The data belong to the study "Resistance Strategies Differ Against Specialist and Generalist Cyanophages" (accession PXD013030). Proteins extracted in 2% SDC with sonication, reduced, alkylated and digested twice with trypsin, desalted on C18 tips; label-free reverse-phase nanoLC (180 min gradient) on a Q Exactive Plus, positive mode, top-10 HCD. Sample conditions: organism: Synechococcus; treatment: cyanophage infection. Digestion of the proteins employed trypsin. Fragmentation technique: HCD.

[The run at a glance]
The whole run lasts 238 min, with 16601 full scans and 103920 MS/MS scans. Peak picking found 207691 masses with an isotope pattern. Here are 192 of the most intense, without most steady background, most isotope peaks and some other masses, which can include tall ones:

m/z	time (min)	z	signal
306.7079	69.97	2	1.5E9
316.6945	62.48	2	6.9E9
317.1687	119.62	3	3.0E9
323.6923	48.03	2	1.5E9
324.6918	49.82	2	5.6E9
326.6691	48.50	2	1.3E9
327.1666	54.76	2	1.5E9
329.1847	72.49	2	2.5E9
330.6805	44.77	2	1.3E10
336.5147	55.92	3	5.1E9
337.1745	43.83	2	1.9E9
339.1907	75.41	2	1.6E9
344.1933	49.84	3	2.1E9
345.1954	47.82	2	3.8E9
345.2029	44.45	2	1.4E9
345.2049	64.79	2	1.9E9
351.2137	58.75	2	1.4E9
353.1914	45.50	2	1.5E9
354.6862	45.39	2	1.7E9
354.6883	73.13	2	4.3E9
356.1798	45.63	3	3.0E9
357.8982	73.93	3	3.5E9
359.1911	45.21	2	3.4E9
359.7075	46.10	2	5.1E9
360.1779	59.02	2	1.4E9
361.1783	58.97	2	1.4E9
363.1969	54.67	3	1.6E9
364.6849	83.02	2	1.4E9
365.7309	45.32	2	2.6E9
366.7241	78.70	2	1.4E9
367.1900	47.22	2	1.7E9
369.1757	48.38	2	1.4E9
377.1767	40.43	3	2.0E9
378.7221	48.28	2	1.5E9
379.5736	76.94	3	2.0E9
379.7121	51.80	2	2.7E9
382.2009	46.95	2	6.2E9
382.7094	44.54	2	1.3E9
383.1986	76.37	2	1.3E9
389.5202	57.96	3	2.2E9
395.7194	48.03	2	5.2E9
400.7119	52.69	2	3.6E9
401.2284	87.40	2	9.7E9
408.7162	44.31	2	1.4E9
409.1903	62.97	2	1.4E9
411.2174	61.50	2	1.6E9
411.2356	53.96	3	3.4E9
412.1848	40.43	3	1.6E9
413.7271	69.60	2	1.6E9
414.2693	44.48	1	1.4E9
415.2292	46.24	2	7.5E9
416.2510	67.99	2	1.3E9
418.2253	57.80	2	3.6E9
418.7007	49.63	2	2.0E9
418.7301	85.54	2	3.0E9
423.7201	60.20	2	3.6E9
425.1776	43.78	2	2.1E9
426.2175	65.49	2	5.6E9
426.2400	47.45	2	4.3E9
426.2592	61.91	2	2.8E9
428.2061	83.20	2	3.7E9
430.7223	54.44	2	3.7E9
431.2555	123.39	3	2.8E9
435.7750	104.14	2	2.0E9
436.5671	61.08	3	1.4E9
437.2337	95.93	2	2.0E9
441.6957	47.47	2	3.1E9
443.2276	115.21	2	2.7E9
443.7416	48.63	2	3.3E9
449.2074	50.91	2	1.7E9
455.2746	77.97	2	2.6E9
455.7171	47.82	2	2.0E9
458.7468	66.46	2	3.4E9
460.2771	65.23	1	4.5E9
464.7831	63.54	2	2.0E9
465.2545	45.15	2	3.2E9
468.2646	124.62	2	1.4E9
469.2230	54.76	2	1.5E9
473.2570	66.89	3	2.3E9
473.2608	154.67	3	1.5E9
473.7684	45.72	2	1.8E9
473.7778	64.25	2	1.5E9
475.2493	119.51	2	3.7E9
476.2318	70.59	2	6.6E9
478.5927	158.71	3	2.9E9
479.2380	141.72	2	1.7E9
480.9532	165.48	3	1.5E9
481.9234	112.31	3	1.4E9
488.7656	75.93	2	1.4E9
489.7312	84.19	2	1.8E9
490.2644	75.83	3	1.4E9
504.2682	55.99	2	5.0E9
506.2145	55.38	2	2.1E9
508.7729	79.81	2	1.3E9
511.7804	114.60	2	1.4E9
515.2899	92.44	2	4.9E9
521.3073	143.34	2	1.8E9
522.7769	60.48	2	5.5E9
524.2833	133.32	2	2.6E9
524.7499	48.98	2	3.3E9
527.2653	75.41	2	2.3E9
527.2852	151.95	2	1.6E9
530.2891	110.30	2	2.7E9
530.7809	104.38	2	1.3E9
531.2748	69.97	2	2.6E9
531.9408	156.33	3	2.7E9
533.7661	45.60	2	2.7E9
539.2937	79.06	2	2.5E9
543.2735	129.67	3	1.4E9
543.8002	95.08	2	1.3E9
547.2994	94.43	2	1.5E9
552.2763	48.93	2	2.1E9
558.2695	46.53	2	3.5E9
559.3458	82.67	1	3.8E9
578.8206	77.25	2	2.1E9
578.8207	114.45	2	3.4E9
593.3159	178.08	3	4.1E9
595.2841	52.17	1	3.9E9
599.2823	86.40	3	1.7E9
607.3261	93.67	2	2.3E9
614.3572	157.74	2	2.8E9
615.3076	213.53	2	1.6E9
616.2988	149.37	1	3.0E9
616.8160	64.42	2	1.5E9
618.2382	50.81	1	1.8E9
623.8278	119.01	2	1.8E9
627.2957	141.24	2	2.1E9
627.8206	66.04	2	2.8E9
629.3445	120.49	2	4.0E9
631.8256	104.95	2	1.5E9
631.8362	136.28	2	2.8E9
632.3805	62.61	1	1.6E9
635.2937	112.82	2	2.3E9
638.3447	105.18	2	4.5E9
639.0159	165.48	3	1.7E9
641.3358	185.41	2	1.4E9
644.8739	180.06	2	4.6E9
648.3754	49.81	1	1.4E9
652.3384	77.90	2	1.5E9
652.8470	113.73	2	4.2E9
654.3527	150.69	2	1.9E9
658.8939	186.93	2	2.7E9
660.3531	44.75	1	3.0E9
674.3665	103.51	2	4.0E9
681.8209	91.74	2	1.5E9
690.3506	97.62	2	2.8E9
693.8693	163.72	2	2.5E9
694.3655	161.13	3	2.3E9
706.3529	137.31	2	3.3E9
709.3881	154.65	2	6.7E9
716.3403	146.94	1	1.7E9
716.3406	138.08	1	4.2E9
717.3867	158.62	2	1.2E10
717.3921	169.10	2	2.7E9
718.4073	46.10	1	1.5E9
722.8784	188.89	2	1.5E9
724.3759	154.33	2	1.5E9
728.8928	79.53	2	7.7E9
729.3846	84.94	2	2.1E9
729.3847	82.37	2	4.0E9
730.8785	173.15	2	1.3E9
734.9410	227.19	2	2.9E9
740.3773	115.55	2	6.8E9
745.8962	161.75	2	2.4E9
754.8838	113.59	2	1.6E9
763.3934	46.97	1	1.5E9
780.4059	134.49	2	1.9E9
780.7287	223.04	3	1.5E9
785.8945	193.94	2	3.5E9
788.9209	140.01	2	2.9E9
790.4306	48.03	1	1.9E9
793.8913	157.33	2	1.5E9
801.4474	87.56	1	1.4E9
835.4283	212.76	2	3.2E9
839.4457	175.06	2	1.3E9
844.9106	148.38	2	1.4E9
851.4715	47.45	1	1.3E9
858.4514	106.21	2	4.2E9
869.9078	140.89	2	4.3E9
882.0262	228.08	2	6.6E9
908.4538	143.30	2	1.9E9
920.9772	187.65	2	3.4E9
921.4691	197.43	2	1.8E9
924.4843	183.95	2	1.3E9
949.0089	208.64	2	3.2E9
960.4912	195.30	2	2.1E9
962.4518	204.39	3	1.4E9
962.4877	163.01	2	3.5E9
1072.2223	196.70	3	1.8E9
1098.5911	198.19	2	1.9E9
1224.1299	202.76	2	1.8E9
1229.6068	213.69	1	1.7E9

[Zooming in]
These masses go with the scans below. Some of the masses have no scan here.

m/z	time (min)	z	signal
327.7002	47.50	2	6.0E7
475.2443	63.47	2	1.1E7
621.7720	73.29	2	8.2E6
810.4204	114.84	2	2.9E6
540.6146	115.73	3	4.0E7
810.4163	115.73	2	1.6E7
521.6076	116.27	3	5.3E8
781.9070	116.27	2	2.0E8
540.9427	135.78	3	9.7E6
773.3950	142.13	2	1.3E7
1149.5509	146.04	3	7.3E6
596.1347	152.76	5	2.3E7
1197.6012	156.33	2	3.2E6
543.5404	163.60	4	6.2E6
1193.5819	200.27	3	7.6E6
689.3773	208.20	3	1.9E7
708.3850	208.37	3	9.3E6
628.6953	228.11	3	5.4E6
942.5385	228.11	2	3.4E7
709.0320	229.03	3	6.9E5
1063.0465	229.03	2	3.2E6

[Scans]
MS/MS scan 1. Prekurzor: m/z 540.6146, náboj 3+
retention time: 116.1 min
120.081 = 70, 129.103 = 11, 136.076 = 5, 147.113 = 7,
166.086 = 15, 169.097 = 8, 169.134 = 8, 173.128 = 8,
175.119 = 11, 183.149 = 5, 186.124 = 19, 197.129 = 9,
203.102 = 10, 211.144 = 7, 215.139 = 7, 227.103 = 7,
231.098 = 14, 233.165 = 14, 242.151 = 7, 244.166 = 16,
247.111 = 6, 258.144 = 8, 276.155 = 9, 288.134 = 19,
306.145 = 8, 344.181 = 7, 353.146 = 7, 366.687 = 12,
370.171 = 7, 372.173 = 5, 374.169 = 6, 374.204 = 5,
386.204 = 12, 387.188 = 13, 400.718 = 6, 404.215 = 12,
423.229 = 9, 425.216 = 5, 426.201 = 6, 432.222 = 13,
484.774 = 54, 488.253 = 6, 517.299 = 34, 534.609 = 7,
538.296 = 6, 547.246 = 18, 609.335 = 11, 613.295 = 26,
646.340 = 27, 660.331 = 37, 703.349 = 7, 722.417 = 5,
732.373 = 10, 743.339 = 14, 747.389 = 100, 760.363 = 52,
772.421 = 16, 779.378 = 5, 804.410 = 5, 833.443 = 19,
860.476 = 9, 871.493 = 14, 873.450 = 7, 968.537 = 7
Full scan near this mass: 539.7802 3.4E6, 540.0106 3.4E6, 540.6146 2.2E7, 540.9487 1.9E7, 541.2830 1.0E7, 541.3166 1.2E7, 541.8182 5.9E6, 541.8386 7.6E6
Interpreted peaks: 747.389 = y6 | 120.081 = F immonium | 760.363 = b6 | 517.299 = y4 | 646.340 = y5 | 613.295 = b5 | 743.339 = b6-NH3 | 231.098 = int TE | 387.188 = y3-NH3 | 404.215 = y3 | 386.204 = y3-H2O | 129.103 = y1-H2O | 203.102 = int TE-CO | 732.373 = a6 | 197.129 = int IT-H2O | 860.476 = y7 | 276.155 = y2 | 258.144 = y2-H2O | 873.450 = b7 | 147.113 = y1 | 370.171 = b3-NH3 | 242.151 = int IQ | 227.103 = int PE | 534.609 = parent-H2O³⁺ | 215.139 = int IT | 344.181 = int ITE | 374.169 = int PEF | 372.173 = b6-NH3²⁺ | 374.204 = y6²⁺
Rank 1: [+57.0215]-SNKPEFITEIQEK
Est. probability: 50%
Other contenders: SNK[+57.0215]PEFITEIQEK (confidence 20%); something unlisted (confidence 30%)

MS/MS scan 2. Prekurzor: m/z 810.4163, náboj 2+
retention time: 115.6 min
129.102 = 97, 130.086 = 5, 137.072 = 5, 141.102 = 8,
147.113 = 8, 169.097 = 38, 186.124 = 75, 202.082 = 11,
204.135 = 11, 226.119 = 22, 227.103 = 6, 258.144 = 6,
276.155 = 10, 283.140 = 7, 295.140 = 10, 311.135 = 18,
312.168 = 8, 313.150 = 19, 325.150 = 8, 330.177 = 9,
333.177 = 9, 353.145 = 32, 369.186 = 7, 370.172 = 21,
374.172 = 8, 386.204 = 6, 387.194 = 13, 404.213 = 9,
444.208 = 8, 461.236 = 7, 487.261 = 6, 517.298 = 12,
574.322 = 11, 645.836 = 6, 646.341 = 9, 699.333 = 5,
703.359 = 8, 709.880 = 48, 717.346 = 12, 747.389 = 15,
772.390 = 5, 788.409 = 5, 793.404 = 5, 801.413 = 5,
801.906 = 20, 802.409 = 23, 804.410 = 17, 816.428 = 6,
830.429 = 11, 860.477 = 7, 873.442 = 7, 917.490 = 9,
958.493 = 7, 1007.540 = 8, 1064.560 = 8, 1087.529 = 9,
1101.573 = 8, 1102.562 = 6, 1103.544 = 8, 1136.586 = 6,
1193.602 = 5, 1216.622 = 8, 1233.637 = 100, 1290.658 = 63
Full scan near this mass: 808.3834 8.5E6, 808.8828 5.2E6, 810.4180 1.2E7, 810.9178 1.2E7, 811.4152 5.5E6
Interpreted peaks: none made
Rank 1: unassigned

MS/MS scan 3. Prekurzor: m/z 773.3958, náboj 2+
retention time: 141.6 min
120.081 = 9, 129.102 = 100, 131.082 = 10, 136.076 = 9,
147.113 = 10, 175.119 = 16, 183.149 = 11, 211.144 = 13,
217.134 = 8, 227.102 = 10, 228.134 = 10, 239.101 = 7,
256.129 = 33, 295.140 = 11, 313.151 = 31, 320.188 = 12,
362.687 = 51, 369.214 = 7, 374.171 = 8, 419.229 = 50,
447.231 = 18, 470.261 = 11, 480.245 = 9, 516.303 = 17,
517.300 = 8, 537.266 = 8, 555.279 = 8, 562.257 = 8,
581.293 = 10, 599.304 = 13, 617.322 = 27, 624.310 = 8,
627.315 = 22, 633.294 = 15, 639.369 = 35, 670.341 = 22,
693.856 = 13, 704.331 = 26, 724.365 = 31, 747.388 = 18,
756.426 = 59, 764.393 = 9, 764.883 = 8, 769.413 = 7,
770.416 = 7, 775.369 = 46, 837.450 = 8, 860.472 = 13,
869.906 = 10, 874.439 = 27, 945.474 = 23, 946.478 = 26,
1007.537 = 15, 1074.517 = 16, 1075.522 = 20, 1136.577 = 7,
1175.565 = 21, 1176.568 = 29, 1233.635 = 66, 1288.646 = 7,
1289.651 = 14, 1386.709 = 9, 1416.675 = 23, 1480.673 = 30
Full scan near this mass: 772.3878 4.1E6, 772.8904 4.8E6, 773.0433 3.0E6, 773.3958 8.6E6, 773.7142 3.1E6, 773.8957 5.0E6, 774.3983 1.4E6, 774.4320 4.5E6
Interpreted peaks: 129.102 = y1-H2O | 1233.635 = y10 | 313.151 = b3 | 617.322 = y10²⁺ | 747.388 = y6 | 1007.537 = y8 | 860.472 = y7 | 295.140 = b3-H2O | 147.113 = y1 | 764.393 = parent-H2O²⁺ | 120.081 = F immonium | 517.300 = y4 | 374.171 = int PEF | 764.883 = parent-NH3²⁺ | 1136.577 = y9
Rank 1: SN[-17.0265]KPEFITEIQEK
Est. probability: 55%
Other contenders: something unlisted (confidence 45%)

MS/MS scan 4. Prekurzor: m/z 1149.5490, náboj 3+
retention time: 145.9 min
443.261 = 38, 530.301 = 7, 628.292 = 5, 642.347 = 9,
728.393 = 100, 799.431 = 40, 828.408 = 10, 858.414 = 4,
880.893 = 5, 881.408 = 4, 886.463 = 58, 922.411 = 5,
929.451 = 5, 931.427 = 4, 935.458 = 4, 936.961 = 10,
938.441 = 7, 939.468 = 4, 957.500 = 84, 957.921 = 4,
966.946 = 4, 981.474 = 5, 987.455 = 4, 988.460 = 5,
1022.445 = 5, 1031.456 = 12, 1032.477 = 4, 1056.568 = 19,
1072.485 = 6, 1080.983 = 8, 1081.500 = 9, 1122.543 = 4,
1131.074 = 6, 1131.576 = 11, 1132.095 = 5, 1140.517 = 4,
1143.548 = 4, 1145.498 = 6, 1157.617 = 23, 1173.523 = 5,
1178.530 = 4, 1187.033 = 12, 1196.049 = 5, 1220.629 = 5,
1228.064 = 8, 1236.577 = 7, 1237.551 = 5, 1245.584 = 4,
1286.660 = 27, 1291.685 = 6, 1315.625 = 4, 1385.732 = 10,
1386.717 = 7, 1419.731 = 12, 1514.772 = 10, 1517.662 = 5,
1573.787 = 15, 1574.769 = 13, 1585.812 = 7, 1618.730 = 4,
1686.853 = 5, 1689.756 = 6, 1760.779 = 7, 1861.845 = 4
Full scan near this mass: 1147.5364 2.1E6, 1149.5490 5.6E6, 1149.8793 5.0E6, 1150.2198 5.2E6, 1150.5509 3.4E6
Interpreted peaks: 728.393 = y7 | 957.500 = y10 | 886.463 = y9 | 799.431 = y8 | 443.261 = y4 | 1286.660 = y13 | 1157.617 = y12 | 1056.568 = y11 | 1187.033 = b23-H2O²⁺ | 1031.456 = b20²⁺ | 1385.732 = y14 | 828.408 = b8 | 1514.772 = y15 | 642.347 = int PKDTTV | 1080.983 = b21²⁺ | 1760.779 = b17 | 530.301 = y5 | 1585.812 = y16 | 1236.577 = b24-H2O²⁺ | 1072.485 = b21-NH3²⁺ | 1145.498 = b22²⁺ | 1689.756 = b16 | 929.451 = b9 | 1686.853 = y17 | 1173.523 = b11 | 628.292 = b6 | 922.411 = b18-H2O²⁺ | 1517.662 = b14 | 880.893 = b17²⁺ | 1196.049 = b23²⁺ | 1022.445 = b20-H2O²⁺ | 957.921 = b19-H2O²⁺ | 931.427 = b18²⁺ | 1618.730 = b15 | 1245.584 = b24²⁺ | 966.946 = b19²⁺ | 1861.845 = b18 | 1143.548 = parent-H2O³⁺
Rank 1: ADPKDTTVTDENTETAATAEVETVASAPTSPAQK
Est. probability: 99%

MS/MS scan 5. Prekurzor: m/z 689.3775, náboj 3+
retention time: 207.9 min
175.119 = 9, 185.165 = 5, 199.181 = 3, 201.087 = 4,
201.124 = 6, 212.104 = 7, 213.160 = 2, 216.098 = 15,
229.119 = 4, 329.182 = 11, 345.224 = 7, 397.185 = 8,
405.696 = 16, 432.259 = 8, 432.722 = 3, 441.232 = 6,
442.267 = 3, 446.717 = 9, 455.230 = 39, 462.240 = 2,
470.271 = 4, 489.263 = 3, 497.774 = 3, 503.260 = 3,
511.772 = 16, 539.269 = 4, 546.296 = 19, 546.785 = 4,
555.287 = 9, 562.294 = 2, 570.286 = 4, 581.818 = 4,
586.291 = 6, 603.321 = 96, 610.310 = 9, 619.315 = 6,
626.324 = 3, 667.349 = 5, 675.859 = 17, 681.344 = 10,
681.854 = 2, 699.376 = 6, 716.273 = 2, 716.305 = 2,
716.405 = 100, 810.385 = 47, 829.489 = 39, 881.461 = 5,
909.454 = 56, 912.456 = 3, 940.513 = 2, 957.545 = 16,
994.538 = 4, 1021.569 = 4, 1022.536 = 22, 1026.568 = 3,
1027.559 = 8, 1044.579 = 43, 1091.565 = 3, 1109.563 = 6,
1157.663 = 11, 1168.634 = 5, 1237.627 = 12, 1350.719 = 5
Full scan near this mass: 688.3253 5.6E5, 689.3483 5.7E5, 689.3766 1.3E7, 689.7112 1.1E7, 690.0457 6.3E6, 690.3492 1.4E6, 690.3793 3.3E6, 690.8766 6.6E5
Interpreted peaks: 716.405 = y7 | 603.321 = y6 | 909.454 = b9 | 810.385 = b8 | 1044.579 = y10 | 455.230 = b9²⁺ | 829.489 = y8 | 1022.536 = b10 | 546.296 = y5 | 675.859 = b13²⁺ | 511.772 = b10²⁺ | 405.696 = b8²⁺ | 957.545 = y9 | 216.098 = int SQ | 1237.627 = b12 | 1157.663 = y11 | 329.182 = int ISQ | 681.344 = b7 | 555.287 = b11²⁺ | 610.310 = b6 | 175.119 = y1 | 446.717 = b9-NH3²⁺ | 432.259 = y4 | 397.185 = b8-NH3²⁺ | 1027.559 = y10-NH3 | 345.224 = y3 | 212.104 = int NP | 1109.563 = b11 | 586.291 = y6-NH3 | 699.376 = y7-NH3 | 619.315 = b12²⁺ | 201.124 = int IS | 881.461 = a9 | 185.165 = int VI-CO | 667.349 = b13-NH3²⁺ | 1350.719 = b13 | 994.538 = a10 | 470.271 = y9-H2O²⁺ | 229.119 = int EV | 201.087 = int AE | 539.269 = b5 | 442.267 = int ISQL | 1026.568 = y10-H2O | 503.260 = b10-NH3²⁺ | 1091.565 = b11-H2O | 940.513 = y9-NH3 | 213.160 = int VI
Rank 1: GRNPNAAEVISQLIGNSGLR
Est. probability: 99%

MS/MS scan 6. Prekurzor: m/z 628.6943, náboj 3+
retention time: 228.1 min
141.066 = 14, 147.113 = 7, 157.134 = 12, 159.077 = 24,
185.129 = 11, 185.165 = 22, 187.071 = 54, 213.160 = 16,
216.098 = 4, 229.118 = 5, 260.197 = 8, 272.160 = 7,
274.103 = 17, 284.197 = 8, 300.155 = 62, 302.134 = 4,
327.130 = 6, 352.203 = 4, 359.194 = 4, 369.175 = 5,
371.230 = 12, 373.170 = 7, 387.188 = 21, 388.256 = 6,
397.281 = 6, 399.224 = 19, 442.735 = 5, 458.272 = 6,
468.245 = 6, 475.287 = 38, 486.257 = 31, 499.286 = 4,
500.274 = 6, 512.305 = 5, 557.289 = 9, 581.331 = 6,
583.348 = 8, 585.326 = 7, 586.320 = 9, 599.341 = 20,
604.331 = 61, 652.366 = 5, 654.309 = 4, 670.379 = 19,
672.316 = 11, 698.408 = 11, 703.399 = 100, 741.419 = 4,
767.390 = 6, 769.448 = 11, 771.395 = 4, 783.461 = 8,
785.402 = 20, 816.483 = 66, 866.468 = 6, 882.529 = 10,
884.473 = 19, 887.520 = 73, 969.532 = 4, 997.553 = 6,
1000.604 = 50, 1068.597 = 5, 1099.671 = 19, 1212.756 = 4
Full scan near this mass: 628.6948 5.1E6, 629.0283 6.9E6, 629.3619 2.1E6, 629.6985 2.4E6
Interpreted peaks: 703.399 = y6 | 887.520 = y8 | 816.483 = y7 | 300.155 = b3 | 604.331 = y5 | 187.071 = b2 | 1000.604 = y9 | 475.287 = y4 | 486.257 = b5 | 159.077 = a2 | 185.165 = int LV-CO | 387.188 = int SDAL | 785.402 = b8 | 399.224 = b4 | 884.473 = b9 | 1099.671 = y10 | 274.103 = int SDA | 213.160 = int LV | 157.134 = int AL-CO | 371.230 = y3-NH3 | 185.129 = int AL | 672.316 = b7 | 586.320 = y5-H2O | 284.197 = int ALV | 260.197 = y2 | 272.160 = a3 | 373.170 = int VSDA | 147.113 = y1 | 388.256 = y3 | 997.553 = b10 | 767.390 = b8-H2O | 468.245 = b5-H2O | 397.281 = int ALVL | 866.468 = b9-H2O | 1068.597 = b11 | 229.118 = int VE | 216.098 = int SQ | 1212.756 = y11 | 302.134 = int VSD | 654.309 = b7-H2O | 352.203 = y6²⁺
Rank 1: GELVSDALVLAIVESQLK
Est. probability: 99%

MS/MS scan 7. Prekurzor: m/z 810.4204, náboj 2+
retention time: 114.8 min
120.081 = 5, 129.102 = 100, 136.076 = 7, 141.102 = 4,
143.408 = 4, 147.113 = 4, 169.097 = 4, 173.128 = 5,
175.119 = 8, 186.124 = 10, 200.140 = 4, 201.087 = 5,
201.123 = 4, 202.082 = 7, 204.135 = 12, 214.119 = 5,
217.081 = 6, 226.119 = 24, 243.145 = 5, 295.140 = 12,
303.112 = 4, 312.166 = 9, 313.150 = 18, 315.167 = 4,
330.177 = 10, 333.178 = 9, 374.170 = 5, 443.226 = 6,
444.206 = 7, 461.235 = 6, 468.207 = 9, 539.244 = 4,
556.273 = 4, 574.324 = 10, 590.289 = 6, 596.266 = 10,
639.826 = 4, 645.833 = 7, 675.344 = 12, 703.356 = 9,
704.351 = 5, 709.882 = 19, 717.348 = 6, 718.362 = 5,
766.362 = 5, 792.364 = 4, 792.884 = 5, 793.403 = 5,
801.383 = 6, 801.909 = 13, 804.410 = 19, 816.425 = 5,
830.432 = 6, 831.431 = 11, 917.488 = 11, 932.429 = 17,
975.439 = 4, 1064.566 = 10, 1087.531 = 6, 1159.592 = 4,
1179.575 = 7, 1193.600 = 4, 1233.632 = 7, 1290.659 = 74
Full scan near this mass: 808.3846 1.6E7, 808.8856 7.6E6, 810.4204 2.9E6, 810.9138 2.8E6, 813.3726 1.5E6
Interpreted peaks: 129.102 = y1-H2O | 1290.659 = y10 | 709.882 = y11²⁺ | 804.410 = y6 | 313.150 = b3-NH3 | 801.909 = parent-NH3²⁺ | 574.324 = y4 | 1064.566 = y8 | 330.177 = b3 | 703.356 = y5 | 312.166 = b3-H2O | 333.178 = y2 | 645.833 = y10²⁺ | 202.082 = b2 | 444.206 = y3-NH3 | 717.348 = int PEFITE | 443.226 = y3-H2O | 461.235 = y3 | 816.425 = b7 | 374.170 = int PEF | 243.145 = int NK | 120.081 = F immonium | 315.167 = y2-H2O | 1193.600 = y9 | 556.273 = b5 | 539.244 = b5-NH3 | 147.113 = y1 | 1159.592 = b10
Rank 1: SNKPEFITEIQE[+57.0215]K
Est. probability: 70%
Other contenders: SNKPEFITEIQEK[+57.0215] (confidence 5%); something unlisted (confidence 25%)

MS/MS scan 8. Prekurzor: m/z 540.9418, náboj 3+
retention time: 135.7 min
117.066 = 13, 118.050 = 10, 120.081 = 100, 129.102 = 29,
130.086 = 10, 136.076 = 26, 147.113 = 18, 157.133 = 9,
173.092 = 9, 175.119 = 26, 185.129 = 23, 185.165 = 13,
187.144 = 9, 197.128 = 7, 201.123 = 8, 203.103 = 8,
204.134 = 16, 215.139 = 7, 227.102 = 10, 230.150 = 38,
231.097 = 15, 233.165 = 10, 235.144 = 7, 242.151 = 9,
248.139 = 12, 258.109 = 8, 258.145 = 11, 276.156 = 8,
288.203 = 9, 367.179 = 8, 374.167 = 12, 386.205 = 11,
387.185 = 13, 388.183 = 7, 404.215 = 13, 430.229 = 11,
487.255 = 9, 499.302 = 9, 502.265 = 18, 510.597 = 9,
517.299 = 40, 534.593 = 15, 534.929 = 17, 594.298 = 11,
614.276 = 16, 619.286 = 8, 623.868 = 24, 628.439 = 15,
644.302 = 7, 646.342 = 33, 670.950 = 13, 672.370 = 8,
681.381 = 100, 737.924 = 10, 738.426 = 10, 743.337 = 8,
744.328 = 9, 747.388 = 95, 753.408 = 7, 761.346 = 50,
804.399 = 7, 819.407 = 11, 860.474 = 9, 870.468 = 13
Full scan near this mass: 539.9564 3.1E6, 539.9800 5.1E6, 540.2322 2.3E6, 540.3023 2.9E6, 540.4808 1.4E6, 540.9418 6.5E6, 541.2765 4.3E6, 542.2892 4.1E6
Interpreted peaks: 120.081 = F immonium | 747.388 = y6 | 761.346 = b6 | 517.299 = y4 | 646.342 = y5 | 129.102 = y1-H2O | 147.113 = y1 | 614.276 = b5 | 231.097 = int TE | 404.215 = y3 | 387.185 = y3-NH3 | 258.145 = y2-H2O | 386.205 = y3-H2O | 130.086 = y1-NH3 | 227.102 = int PE | 487.255 = int PEFI | 860.474 = y7 | 744.328 = b6-NH3 | 187.144 = int IT-CO | 242.151 = int IQ | 258.109 = int QE | 203.103 = int TE-CO | 743.337 = b6-H2O | 276.156 = y2 | 215.139 = int IT | 197.128 = int IT-H2O | 388.183 = b3
Rank 1: SNK[+58.0055]PEFITEIQEK
Est. probability: 65%
Other contenders: something unlisted (confidence 35%)

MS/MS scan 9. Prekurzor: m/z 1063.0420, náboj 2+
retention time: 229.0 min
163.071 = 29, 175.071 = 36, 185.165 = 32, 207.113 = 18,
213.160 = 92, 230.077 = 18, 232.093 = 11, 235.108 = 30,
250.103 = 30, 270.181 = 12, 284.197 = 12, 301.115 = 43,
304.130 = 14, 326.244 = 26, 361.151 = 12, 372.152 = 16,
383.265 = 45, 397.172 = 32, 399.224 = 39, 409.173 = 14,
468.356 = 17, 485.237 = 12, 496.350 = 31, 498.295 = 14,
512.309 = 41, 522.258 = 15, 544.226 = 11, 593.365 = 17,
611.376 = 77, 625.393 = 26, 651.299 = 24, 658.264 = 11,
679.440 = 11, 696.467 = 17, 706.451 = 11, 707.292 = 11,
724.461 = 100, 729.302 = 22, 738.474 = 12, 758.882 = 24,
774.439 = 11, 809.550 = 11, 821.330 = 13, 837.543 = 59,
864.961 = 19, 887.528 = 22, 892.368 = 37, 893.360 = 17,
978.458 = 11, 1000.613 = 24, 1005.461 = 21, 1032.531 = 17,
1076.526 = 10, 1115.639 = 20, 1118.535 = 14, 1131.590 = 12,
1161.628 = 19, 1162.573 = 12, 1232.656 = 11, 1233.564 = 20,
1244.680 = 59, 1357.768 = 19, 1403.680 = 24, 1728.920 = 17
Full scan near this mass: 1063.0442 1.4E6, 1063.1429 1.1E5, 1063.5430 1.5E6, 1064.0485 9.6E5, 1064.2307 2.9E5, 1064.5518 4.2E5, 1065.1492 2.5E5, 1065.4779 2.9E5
Interpreted peaks: 724.461 = b7 | 213.160 = b2 | 611.376 = b6 | 1244.680 = b11 | 837.543 = b8 | 383.265 = b4 | 301.115 = int ADN | 399.224 = int IGLD | 175.071 = int SS | 185.165 = a2 | 397.172 = y4 | 496.350 = b5 | 250.103 = y3 | 235.108 = int FS | 163.071 = y2 | 326.244 = b3 | 1000.613 = b9 | 1115.639 = b10 | 1357.768 = b12 | 207.113 = int FS-CO | 230.077 = int DN | 696.467 = a7 | 1728.920 = b16 | 593.365 = b6-H2O | 468.356 = a5 | 372.152 = int ADNA | 284.197 = int LIG | 232.093 = y3-H2O | 706.451 = b7-H2O | 809.550 = a8
Rank 1: VLIGLDLLYDELADNAFSSG
Est. probability: 99%

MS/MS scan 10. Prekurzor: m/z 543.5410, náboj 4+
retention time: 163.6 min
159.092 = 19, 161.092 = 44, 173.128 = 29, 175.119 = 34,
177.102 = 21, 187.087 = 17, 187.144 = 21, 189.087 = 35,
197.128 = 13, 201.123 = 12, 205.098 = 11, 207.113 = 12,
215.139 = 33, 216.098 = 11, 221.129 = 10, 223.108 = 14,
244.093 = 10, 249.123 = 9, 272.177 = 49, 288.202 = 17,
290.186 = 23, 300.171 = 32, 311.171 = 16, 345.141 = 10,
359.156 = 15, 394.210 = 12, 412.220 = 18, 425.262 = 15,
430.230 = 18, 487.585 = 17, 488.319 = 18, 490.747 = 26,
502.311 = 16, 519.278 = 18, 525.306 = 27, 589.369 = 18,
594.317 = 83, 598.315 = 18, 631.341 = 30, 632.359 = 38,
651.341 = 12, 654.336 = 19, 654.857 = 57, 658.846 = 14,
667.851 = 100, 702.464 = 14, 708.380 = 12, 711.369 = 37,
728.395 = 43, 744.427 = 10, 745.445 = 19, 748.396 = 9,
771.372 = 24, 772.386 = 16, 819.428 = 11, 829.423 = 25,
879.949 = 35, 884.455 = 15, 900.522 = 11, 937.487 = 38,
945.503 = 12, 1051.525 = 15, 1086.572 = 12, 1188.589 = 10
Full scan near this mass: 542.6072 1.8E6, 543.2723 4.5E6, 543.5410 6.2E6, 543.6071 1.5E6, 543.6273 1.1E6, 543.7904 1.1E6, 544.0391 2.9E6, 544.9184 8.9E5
Interpreted peaks: 272.177 = a2 | 937.487 = y8 | 879.949 = y15²⁺ | 175.119 = y1 | 300.171 = b2 | 829.423 = y14²⁺ | 654.336 = y5 | 159.092 = W immonium | 288.202 = y2 | 425.262 = y3 | 1051.525 = y9 | 651.341 = y11²⁺ | 1188.589 = y10 | 345.141 = int TNE
Rank 1: LWITNEIIHNPSVNDHLR
Est. probability: 99%

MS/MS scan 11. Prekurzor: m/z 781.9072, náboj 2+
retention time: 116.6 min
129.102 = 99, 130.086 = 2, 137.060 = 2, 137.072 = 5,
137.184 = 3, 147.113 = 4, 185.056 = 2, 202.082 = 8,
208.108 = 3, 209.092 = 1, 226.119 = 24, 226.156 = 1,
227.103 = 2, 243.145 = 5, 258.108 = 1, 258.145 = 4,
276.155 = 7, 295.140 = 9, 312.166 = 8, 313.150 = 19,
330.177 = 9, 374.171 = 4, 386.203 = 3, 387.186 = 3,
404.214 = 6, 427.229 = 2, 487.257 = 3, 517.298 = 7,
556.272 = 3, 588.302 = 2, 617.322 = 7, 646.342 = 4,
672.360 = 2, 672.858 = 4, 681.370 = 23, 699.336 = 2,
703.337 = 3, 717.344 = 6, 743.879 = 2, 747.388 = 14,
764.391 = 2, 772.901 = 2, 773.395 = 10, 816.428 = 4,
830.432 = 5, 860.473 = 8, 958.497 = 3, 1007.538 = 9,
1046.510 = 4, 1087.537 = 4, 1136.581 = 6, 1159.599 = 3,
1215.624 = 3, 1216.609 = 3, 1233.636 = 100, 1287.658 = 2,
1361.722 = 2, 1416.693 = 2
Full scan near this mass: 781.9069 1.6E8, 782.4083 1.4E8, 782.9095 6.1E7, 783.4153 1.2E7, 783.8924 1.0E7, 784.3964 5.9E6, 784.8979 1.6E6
Interpreted peaks: 1233.636 = y10 | 129.102 = y1-H2O | 681.370 = y11²⁺ | 313.150 = b3-NH3 | 747.388 = y6 | 773.395 = parent-NH3²⁺ | 330.177 = b3 | 1007.538 = y8 | 860.473 = y7 | 202.082 = b2 | 312.166 = b3-H2O | 517.298 = y4 | 617.322 = y10²⁺ | 276.155 = y2 | 1136.581 = y9 | 404.214 = y3 | 717.344 = int PEFITE | 243.145 = int NK | 646.342 = y5 | 147.113 = y1 | 1046.510 = b9 | 258.145 = y2-H2O | 816.428 = b7 | 672.858 = y11-NH3²⁺ | 374.171 = int PEF | 556.272 = b5 | 487.257 = int PEFI | 387.186 = y3-NH3 | 386.203 = y3-H2O | 1215.624 = y10-H2O | 1159.599 = b10 | 1216.609 = y10-NH3 | 703.337 = b6 | 227.103 = int PE | 772.901 = parent-H2O²⁺ | 427.229 = b4 | 185.056 = b2-NH3 | 130.086 = y1-NH3 | 1361.722 = y11 | 1287.658 = b11 | 672.360 = y11-H2O²⁺ | 1416.693 = b12 | 588.302 = int PEFIT | 258.108 = int QE | 209.092 = int PE-H2O | 226.156 = int KP
Rank 1: SNKPEFITEIQEK
Est. probability: 99%

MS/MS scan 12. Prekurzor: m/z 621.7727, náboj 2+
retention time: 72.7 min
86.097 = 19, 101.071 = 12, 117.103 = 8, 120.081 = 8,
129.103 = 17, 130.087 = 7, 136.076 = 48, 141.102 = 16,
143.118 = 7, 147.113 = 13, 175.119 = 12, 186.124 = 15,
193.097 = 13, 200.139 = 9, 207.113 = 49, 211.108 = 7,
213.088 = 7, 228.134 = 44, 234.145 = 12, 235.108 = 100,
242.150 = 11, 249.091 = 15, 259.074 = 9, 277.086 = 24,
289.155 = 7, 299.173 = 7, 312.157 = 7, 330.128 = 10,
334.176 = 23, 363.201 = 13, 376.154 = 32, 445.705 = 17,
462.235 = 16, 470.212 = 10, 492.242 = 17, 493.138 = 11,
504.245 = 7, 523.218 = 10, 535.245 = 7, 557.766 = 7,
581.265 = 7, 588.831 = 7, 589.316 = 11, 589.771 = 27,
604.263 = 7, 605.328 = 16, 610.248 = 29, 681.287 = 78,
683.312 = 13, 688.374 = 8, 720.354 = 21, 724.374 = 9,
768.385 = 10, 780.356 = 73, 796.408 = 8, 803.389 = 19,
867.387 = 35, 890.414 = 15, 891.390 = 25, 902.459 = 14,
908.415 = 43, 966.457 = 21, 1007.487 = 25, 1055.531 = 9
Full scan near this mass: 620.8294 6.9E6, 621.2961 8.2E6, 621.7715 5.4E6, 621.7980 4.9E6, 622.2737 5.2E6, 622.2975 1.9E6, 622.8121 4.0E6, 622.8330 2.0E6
Interpreted peaks: 867.387 = y7 | 376.154 = b3 | 589.771 = parent-CH4SO²⁺ | 277.086 = b2 | 720.354 = y6 | 966.457 = y8 | 803.389 = y7-CH4SO | 86.097 = L/I immonium | 492.242 = y4 | 605.328 = y5 | 249.091 = a2 | 902.459 = y8-CH4SO | 363.201 = y3 | 175.119 = y1 | 259.074 = b2-H2O | 213.088 = b2-CH4SO | 312.157 = b3-CH4SO
Rank 1: M[+15.9949]EVM[+15.9949]DLETSR
Est. probability: 99%

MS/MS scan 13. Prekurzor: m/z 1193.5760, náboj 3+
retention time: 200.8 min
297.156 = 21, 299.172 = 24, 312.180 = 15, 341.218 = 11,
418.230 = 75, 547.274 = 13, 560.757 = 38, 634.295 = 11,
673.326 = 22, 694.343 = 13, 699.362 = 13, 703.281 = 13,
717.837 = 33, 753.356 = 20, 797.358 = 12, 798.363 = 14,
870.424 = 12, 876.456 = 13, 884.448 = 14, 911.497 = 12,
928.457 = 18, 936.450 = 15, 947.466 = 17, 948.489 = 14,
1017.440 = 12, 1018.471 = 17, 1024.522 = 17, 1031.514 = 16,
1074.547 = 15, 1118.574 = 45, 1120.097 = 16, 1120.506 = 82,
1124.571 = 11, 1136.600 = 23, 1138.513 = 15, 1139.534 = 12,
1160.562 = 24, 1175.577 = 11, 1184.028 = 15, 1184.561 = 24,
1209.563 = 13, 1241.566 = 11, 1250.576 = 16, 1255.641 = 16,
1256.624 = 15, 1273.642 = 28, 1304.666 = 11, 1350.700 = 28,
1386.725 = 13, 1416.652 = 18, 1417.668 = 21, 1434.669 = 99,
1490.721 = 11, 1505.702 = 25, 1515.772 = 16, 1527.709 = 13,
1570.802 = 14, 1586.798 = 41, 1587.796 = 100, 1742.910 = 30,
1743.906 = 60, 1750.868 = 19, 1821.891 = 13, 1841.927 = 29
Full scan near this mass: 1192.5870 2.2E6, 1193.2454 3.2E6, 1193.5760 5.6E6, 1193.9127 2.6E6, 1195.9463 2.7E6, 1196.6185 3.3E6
Interpreted peaks: none made
Rank 1: no peptide assigned

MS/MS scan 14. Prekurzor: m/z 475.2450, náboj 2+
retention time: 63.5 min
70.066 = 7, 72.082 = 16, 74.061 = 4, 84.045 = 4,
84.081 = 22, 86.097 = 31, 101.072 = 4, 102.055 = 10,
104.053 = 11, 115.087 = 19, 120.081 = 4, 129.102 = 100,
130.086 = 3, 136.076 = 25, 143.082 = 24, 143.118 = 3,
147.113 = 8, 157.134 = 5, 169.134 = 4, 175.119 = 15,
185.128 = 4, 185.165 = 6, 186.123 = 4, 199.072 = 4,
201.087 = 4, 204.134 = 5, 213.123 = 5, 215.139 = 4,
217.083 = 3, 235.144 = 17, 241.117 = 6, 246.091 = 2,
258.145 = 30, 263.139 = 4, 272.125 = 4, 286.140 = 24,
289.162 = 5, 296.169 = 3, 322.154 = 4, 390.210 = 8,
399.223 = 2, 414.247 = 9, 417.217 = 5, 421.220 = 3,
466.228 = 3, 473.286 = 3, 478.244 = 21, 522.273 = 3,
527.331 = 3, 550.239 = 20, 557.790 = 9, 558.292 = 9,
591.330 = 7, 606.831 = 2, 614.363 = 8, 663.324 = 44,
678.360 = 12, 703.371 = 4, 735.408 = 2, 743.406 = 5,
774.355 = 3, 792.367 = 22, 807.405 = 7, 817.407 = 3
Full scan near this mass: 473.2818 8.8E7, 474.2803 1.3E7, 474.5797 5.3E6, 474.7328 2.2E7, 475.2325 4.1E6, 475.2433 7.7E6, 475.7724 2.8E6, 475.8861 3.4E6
Interpreted peaks: 86.097 = L/I immonium | 258.145 = int SLG | 143.082 = b2 | 478.244 = y4 | 115.087 = a2 | 72.082 = V immonium | 175.119 = y1 | 678.360 = y6 | 104.053 = M immonium | 102.055 = E immonium | 414.247 = y4-CH4SO | 614.363 = y6-CH4SO | 591.330 = y5 | 807.405 = y7 | 417.217 = int LGVM[+15.9949] | 743.406 = y7-CH4SO | 322.154 = y2 | 84.045 = E-H2O immonium | 272.125 = b3 | 527.331 = y5-CH4SO | 296.169 = y5²⁺ | 421.220 = y3
Rank 1: AAESLGVM[+15.9949]R
Est. probability: 99%

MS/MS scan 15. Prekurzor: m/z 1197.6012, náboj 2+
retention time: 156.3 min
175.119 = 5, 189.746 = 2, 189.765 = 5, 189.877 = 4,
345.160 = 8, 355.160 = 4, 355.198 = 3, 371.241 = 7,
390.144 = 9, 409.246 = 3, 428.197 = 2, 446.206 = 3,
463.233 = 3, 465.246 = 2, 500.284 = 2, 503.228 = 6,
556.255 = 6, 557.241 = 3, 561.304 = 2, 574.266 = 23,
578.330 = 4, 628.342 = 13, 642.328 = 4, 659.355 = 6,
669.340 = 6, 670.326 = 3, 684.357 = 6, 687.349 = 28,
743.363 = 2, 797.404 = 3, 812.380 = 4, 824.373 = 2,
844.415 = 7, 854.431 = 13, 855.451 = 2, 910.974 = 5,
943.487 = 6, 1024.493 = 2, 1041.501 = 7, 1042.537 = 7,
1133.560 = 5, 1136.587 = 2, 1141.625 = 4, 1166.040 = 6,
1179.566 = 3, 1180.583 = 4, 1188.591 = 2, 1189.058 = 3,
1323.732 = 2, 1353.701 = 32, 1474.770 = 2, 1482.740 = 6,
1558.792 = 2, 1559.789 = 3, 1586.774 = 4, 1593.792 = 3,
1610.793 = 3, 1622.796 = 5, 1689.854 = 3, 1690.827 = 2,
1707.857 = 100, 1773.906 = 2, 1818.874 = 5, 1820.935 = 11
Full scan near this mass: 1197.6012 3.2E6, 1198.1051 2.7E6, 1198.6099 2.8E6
Interpreted peaks: 1707.857 = y16 | 1353.701 = y13 | 687.349 = b6 | 574.266 = b5 | 628.342 = y6 | 854.431 = y16²⁺ | 1820.935 = y17 | 390.144 = int C[+57.0215]TQ | 345.160 = b3 | 844.415 = y8 | 371.241 = y3 | 1041.501 = b9 | 943.487 = y9 | 1482.740 = y14 | 556.255 = b5-H2O | 503.228 = int IC[+57.0215]TQ | 669.340 = b6-H2O | 659.355 = a6 | 910.974 = y17²⁺ | 175.119 = y1 | 355.160 = int PQE | 1141.625 = y11 | 1610.793 = y15 | 670.326 = b6-NH3 | 446.206 = b4 | 557.241 = b5-NH3 | 1689.854 = y16-H2O | 743.363 = y7 | 1188.591 = parent-H2O²⁺ | 500.284 = y4 | 1690.827 = y16-NH3 | 428.197 = b4-H2O
Rank 1: AIC[+57.0215]TQLPQEPDVVVTDGAEPVR
Est. probability: 99%

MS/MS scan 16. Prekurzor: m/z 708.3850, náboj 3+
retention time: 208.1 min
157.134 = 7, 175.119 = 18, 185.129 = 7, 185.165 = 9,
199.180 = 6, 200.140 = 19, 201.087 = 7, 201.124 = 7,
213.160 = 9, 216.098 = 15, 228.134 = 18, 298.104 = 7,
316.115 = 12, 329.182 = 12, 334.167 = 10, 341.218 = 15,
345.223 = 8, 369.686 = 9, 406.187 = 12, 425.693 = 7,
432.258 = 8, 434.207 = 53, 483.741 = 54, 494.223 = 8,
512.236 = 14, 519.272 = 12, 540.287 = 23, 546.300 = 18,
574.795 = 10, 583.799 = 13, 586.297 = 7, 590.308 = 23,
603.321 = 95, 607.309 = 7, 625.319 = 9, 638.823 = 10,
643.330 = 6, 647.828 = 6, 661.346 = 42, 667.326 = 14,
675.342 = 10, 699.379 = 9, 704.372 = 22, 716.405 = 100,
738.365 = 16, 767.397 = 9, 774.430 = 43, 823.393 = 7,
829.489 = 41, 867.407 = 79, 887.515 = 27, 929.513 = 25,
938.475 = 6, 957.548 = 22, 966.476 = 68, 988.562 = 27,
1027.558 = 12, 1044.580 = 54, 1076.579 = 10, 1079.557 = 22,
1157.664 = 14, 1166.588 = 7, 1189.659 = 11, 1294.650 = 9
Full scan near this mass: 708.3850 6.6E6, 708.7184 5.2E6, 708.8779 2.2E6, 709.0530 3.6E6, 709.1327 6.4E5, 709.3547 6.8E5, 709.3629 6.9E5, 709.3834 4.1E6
Interpreted peaks: 716.405 = y7 | 603.321 = y6 | 867.407 = b8 | 966.476 = b9 | 1044.580 = y10 | 483.741 = b9²⁺ | 434.207 = b8²⁺ | 829.489 = y8 | 540.287 = b10²⁺ | 957.548 = y9 | 1079.557 = b10 | 704.372 = b13²⁺ | 546.300 = y5 | 175.119 = y1 | 738.365 = b7 | 216.098 = int SQ | 667.326 = b6 | 1157.664 = y11 | 583.799 = b11²⁺ | 329.182 = int ISQ | 1027.558 = y10-NH3 | 574.795 = b11-H2O²⁺ | 334.167 = b6²⁺ | 638.823 = b12-H2O²⁺ | 1294.650 = b12 | 369.686 = b7²⁺ | 185.165 = int VI-CO | 213.160 = int VI | 699.379 = y7-NH3 | 432.258 = y4 | 345.223 = y3 | 586.297 = y6-NH3 | 201.124 = int IS | 201.087 = int AE | 1166.588 = b11 | 425.693 = b8-NH3²⁺ | 647.828 = b12²⁺ | 938.475 = a9
Rank 1: [+57.0215]-GRNPNAAEVISQLIGNSGLR
Est. probability: 45%
Other contenders: something unlisted (confidence 55%)

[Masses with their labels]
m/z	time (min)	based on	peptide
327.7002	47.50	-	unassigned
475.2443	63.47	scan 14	AAESLGVM[+15.9949]R
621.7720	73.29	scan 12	M[+15.9949]EVM[+15.9949]DLETSR
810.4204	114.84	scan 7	SNKPEFITEIQE[+57.0215]K (uncertain)
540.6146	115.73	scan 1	[+57.0215]-SNKPEFITEIQEK (only a guess)
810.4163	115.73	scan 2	unassigned
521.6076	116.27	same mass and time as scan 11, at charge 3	SNKPEFITEIQEK
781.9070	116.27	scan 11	SNKPEFITEIQEK
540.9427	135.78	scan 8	SNK[+58.0055]PEFITEIQEK (uncertain)
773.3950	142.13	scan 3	SN[-17.0265]KPEFITEIQEK (uncertain)
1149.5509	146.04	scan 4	ADPKDTTVTDENTETAATAEVETVASAPTSPAQK
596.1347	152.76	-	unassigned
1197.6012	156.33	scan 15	AIC[+57.0215]TQLPQEPDVVVTDGAEPVR
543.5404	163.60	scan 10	LWITNEIIHNPSVNDHLR
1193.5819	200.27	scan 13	unassigned
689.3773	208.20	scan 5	GRNPNAAEVISQLIGNSGLR
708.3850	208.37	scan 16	[+57.0215]-GRNPNAAEVISQLIGNSGLR (only a guess)
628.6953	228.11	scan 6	GELVSDALVLAIVESQLK
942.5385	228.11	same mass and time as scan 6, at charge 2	GELVSDALVLAIVESQLK
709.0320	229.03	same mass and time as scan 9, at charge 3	VLIGLDLLYDELADNAFSSG
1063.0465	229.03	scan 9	VLIGLDLLYDELADNAFSSG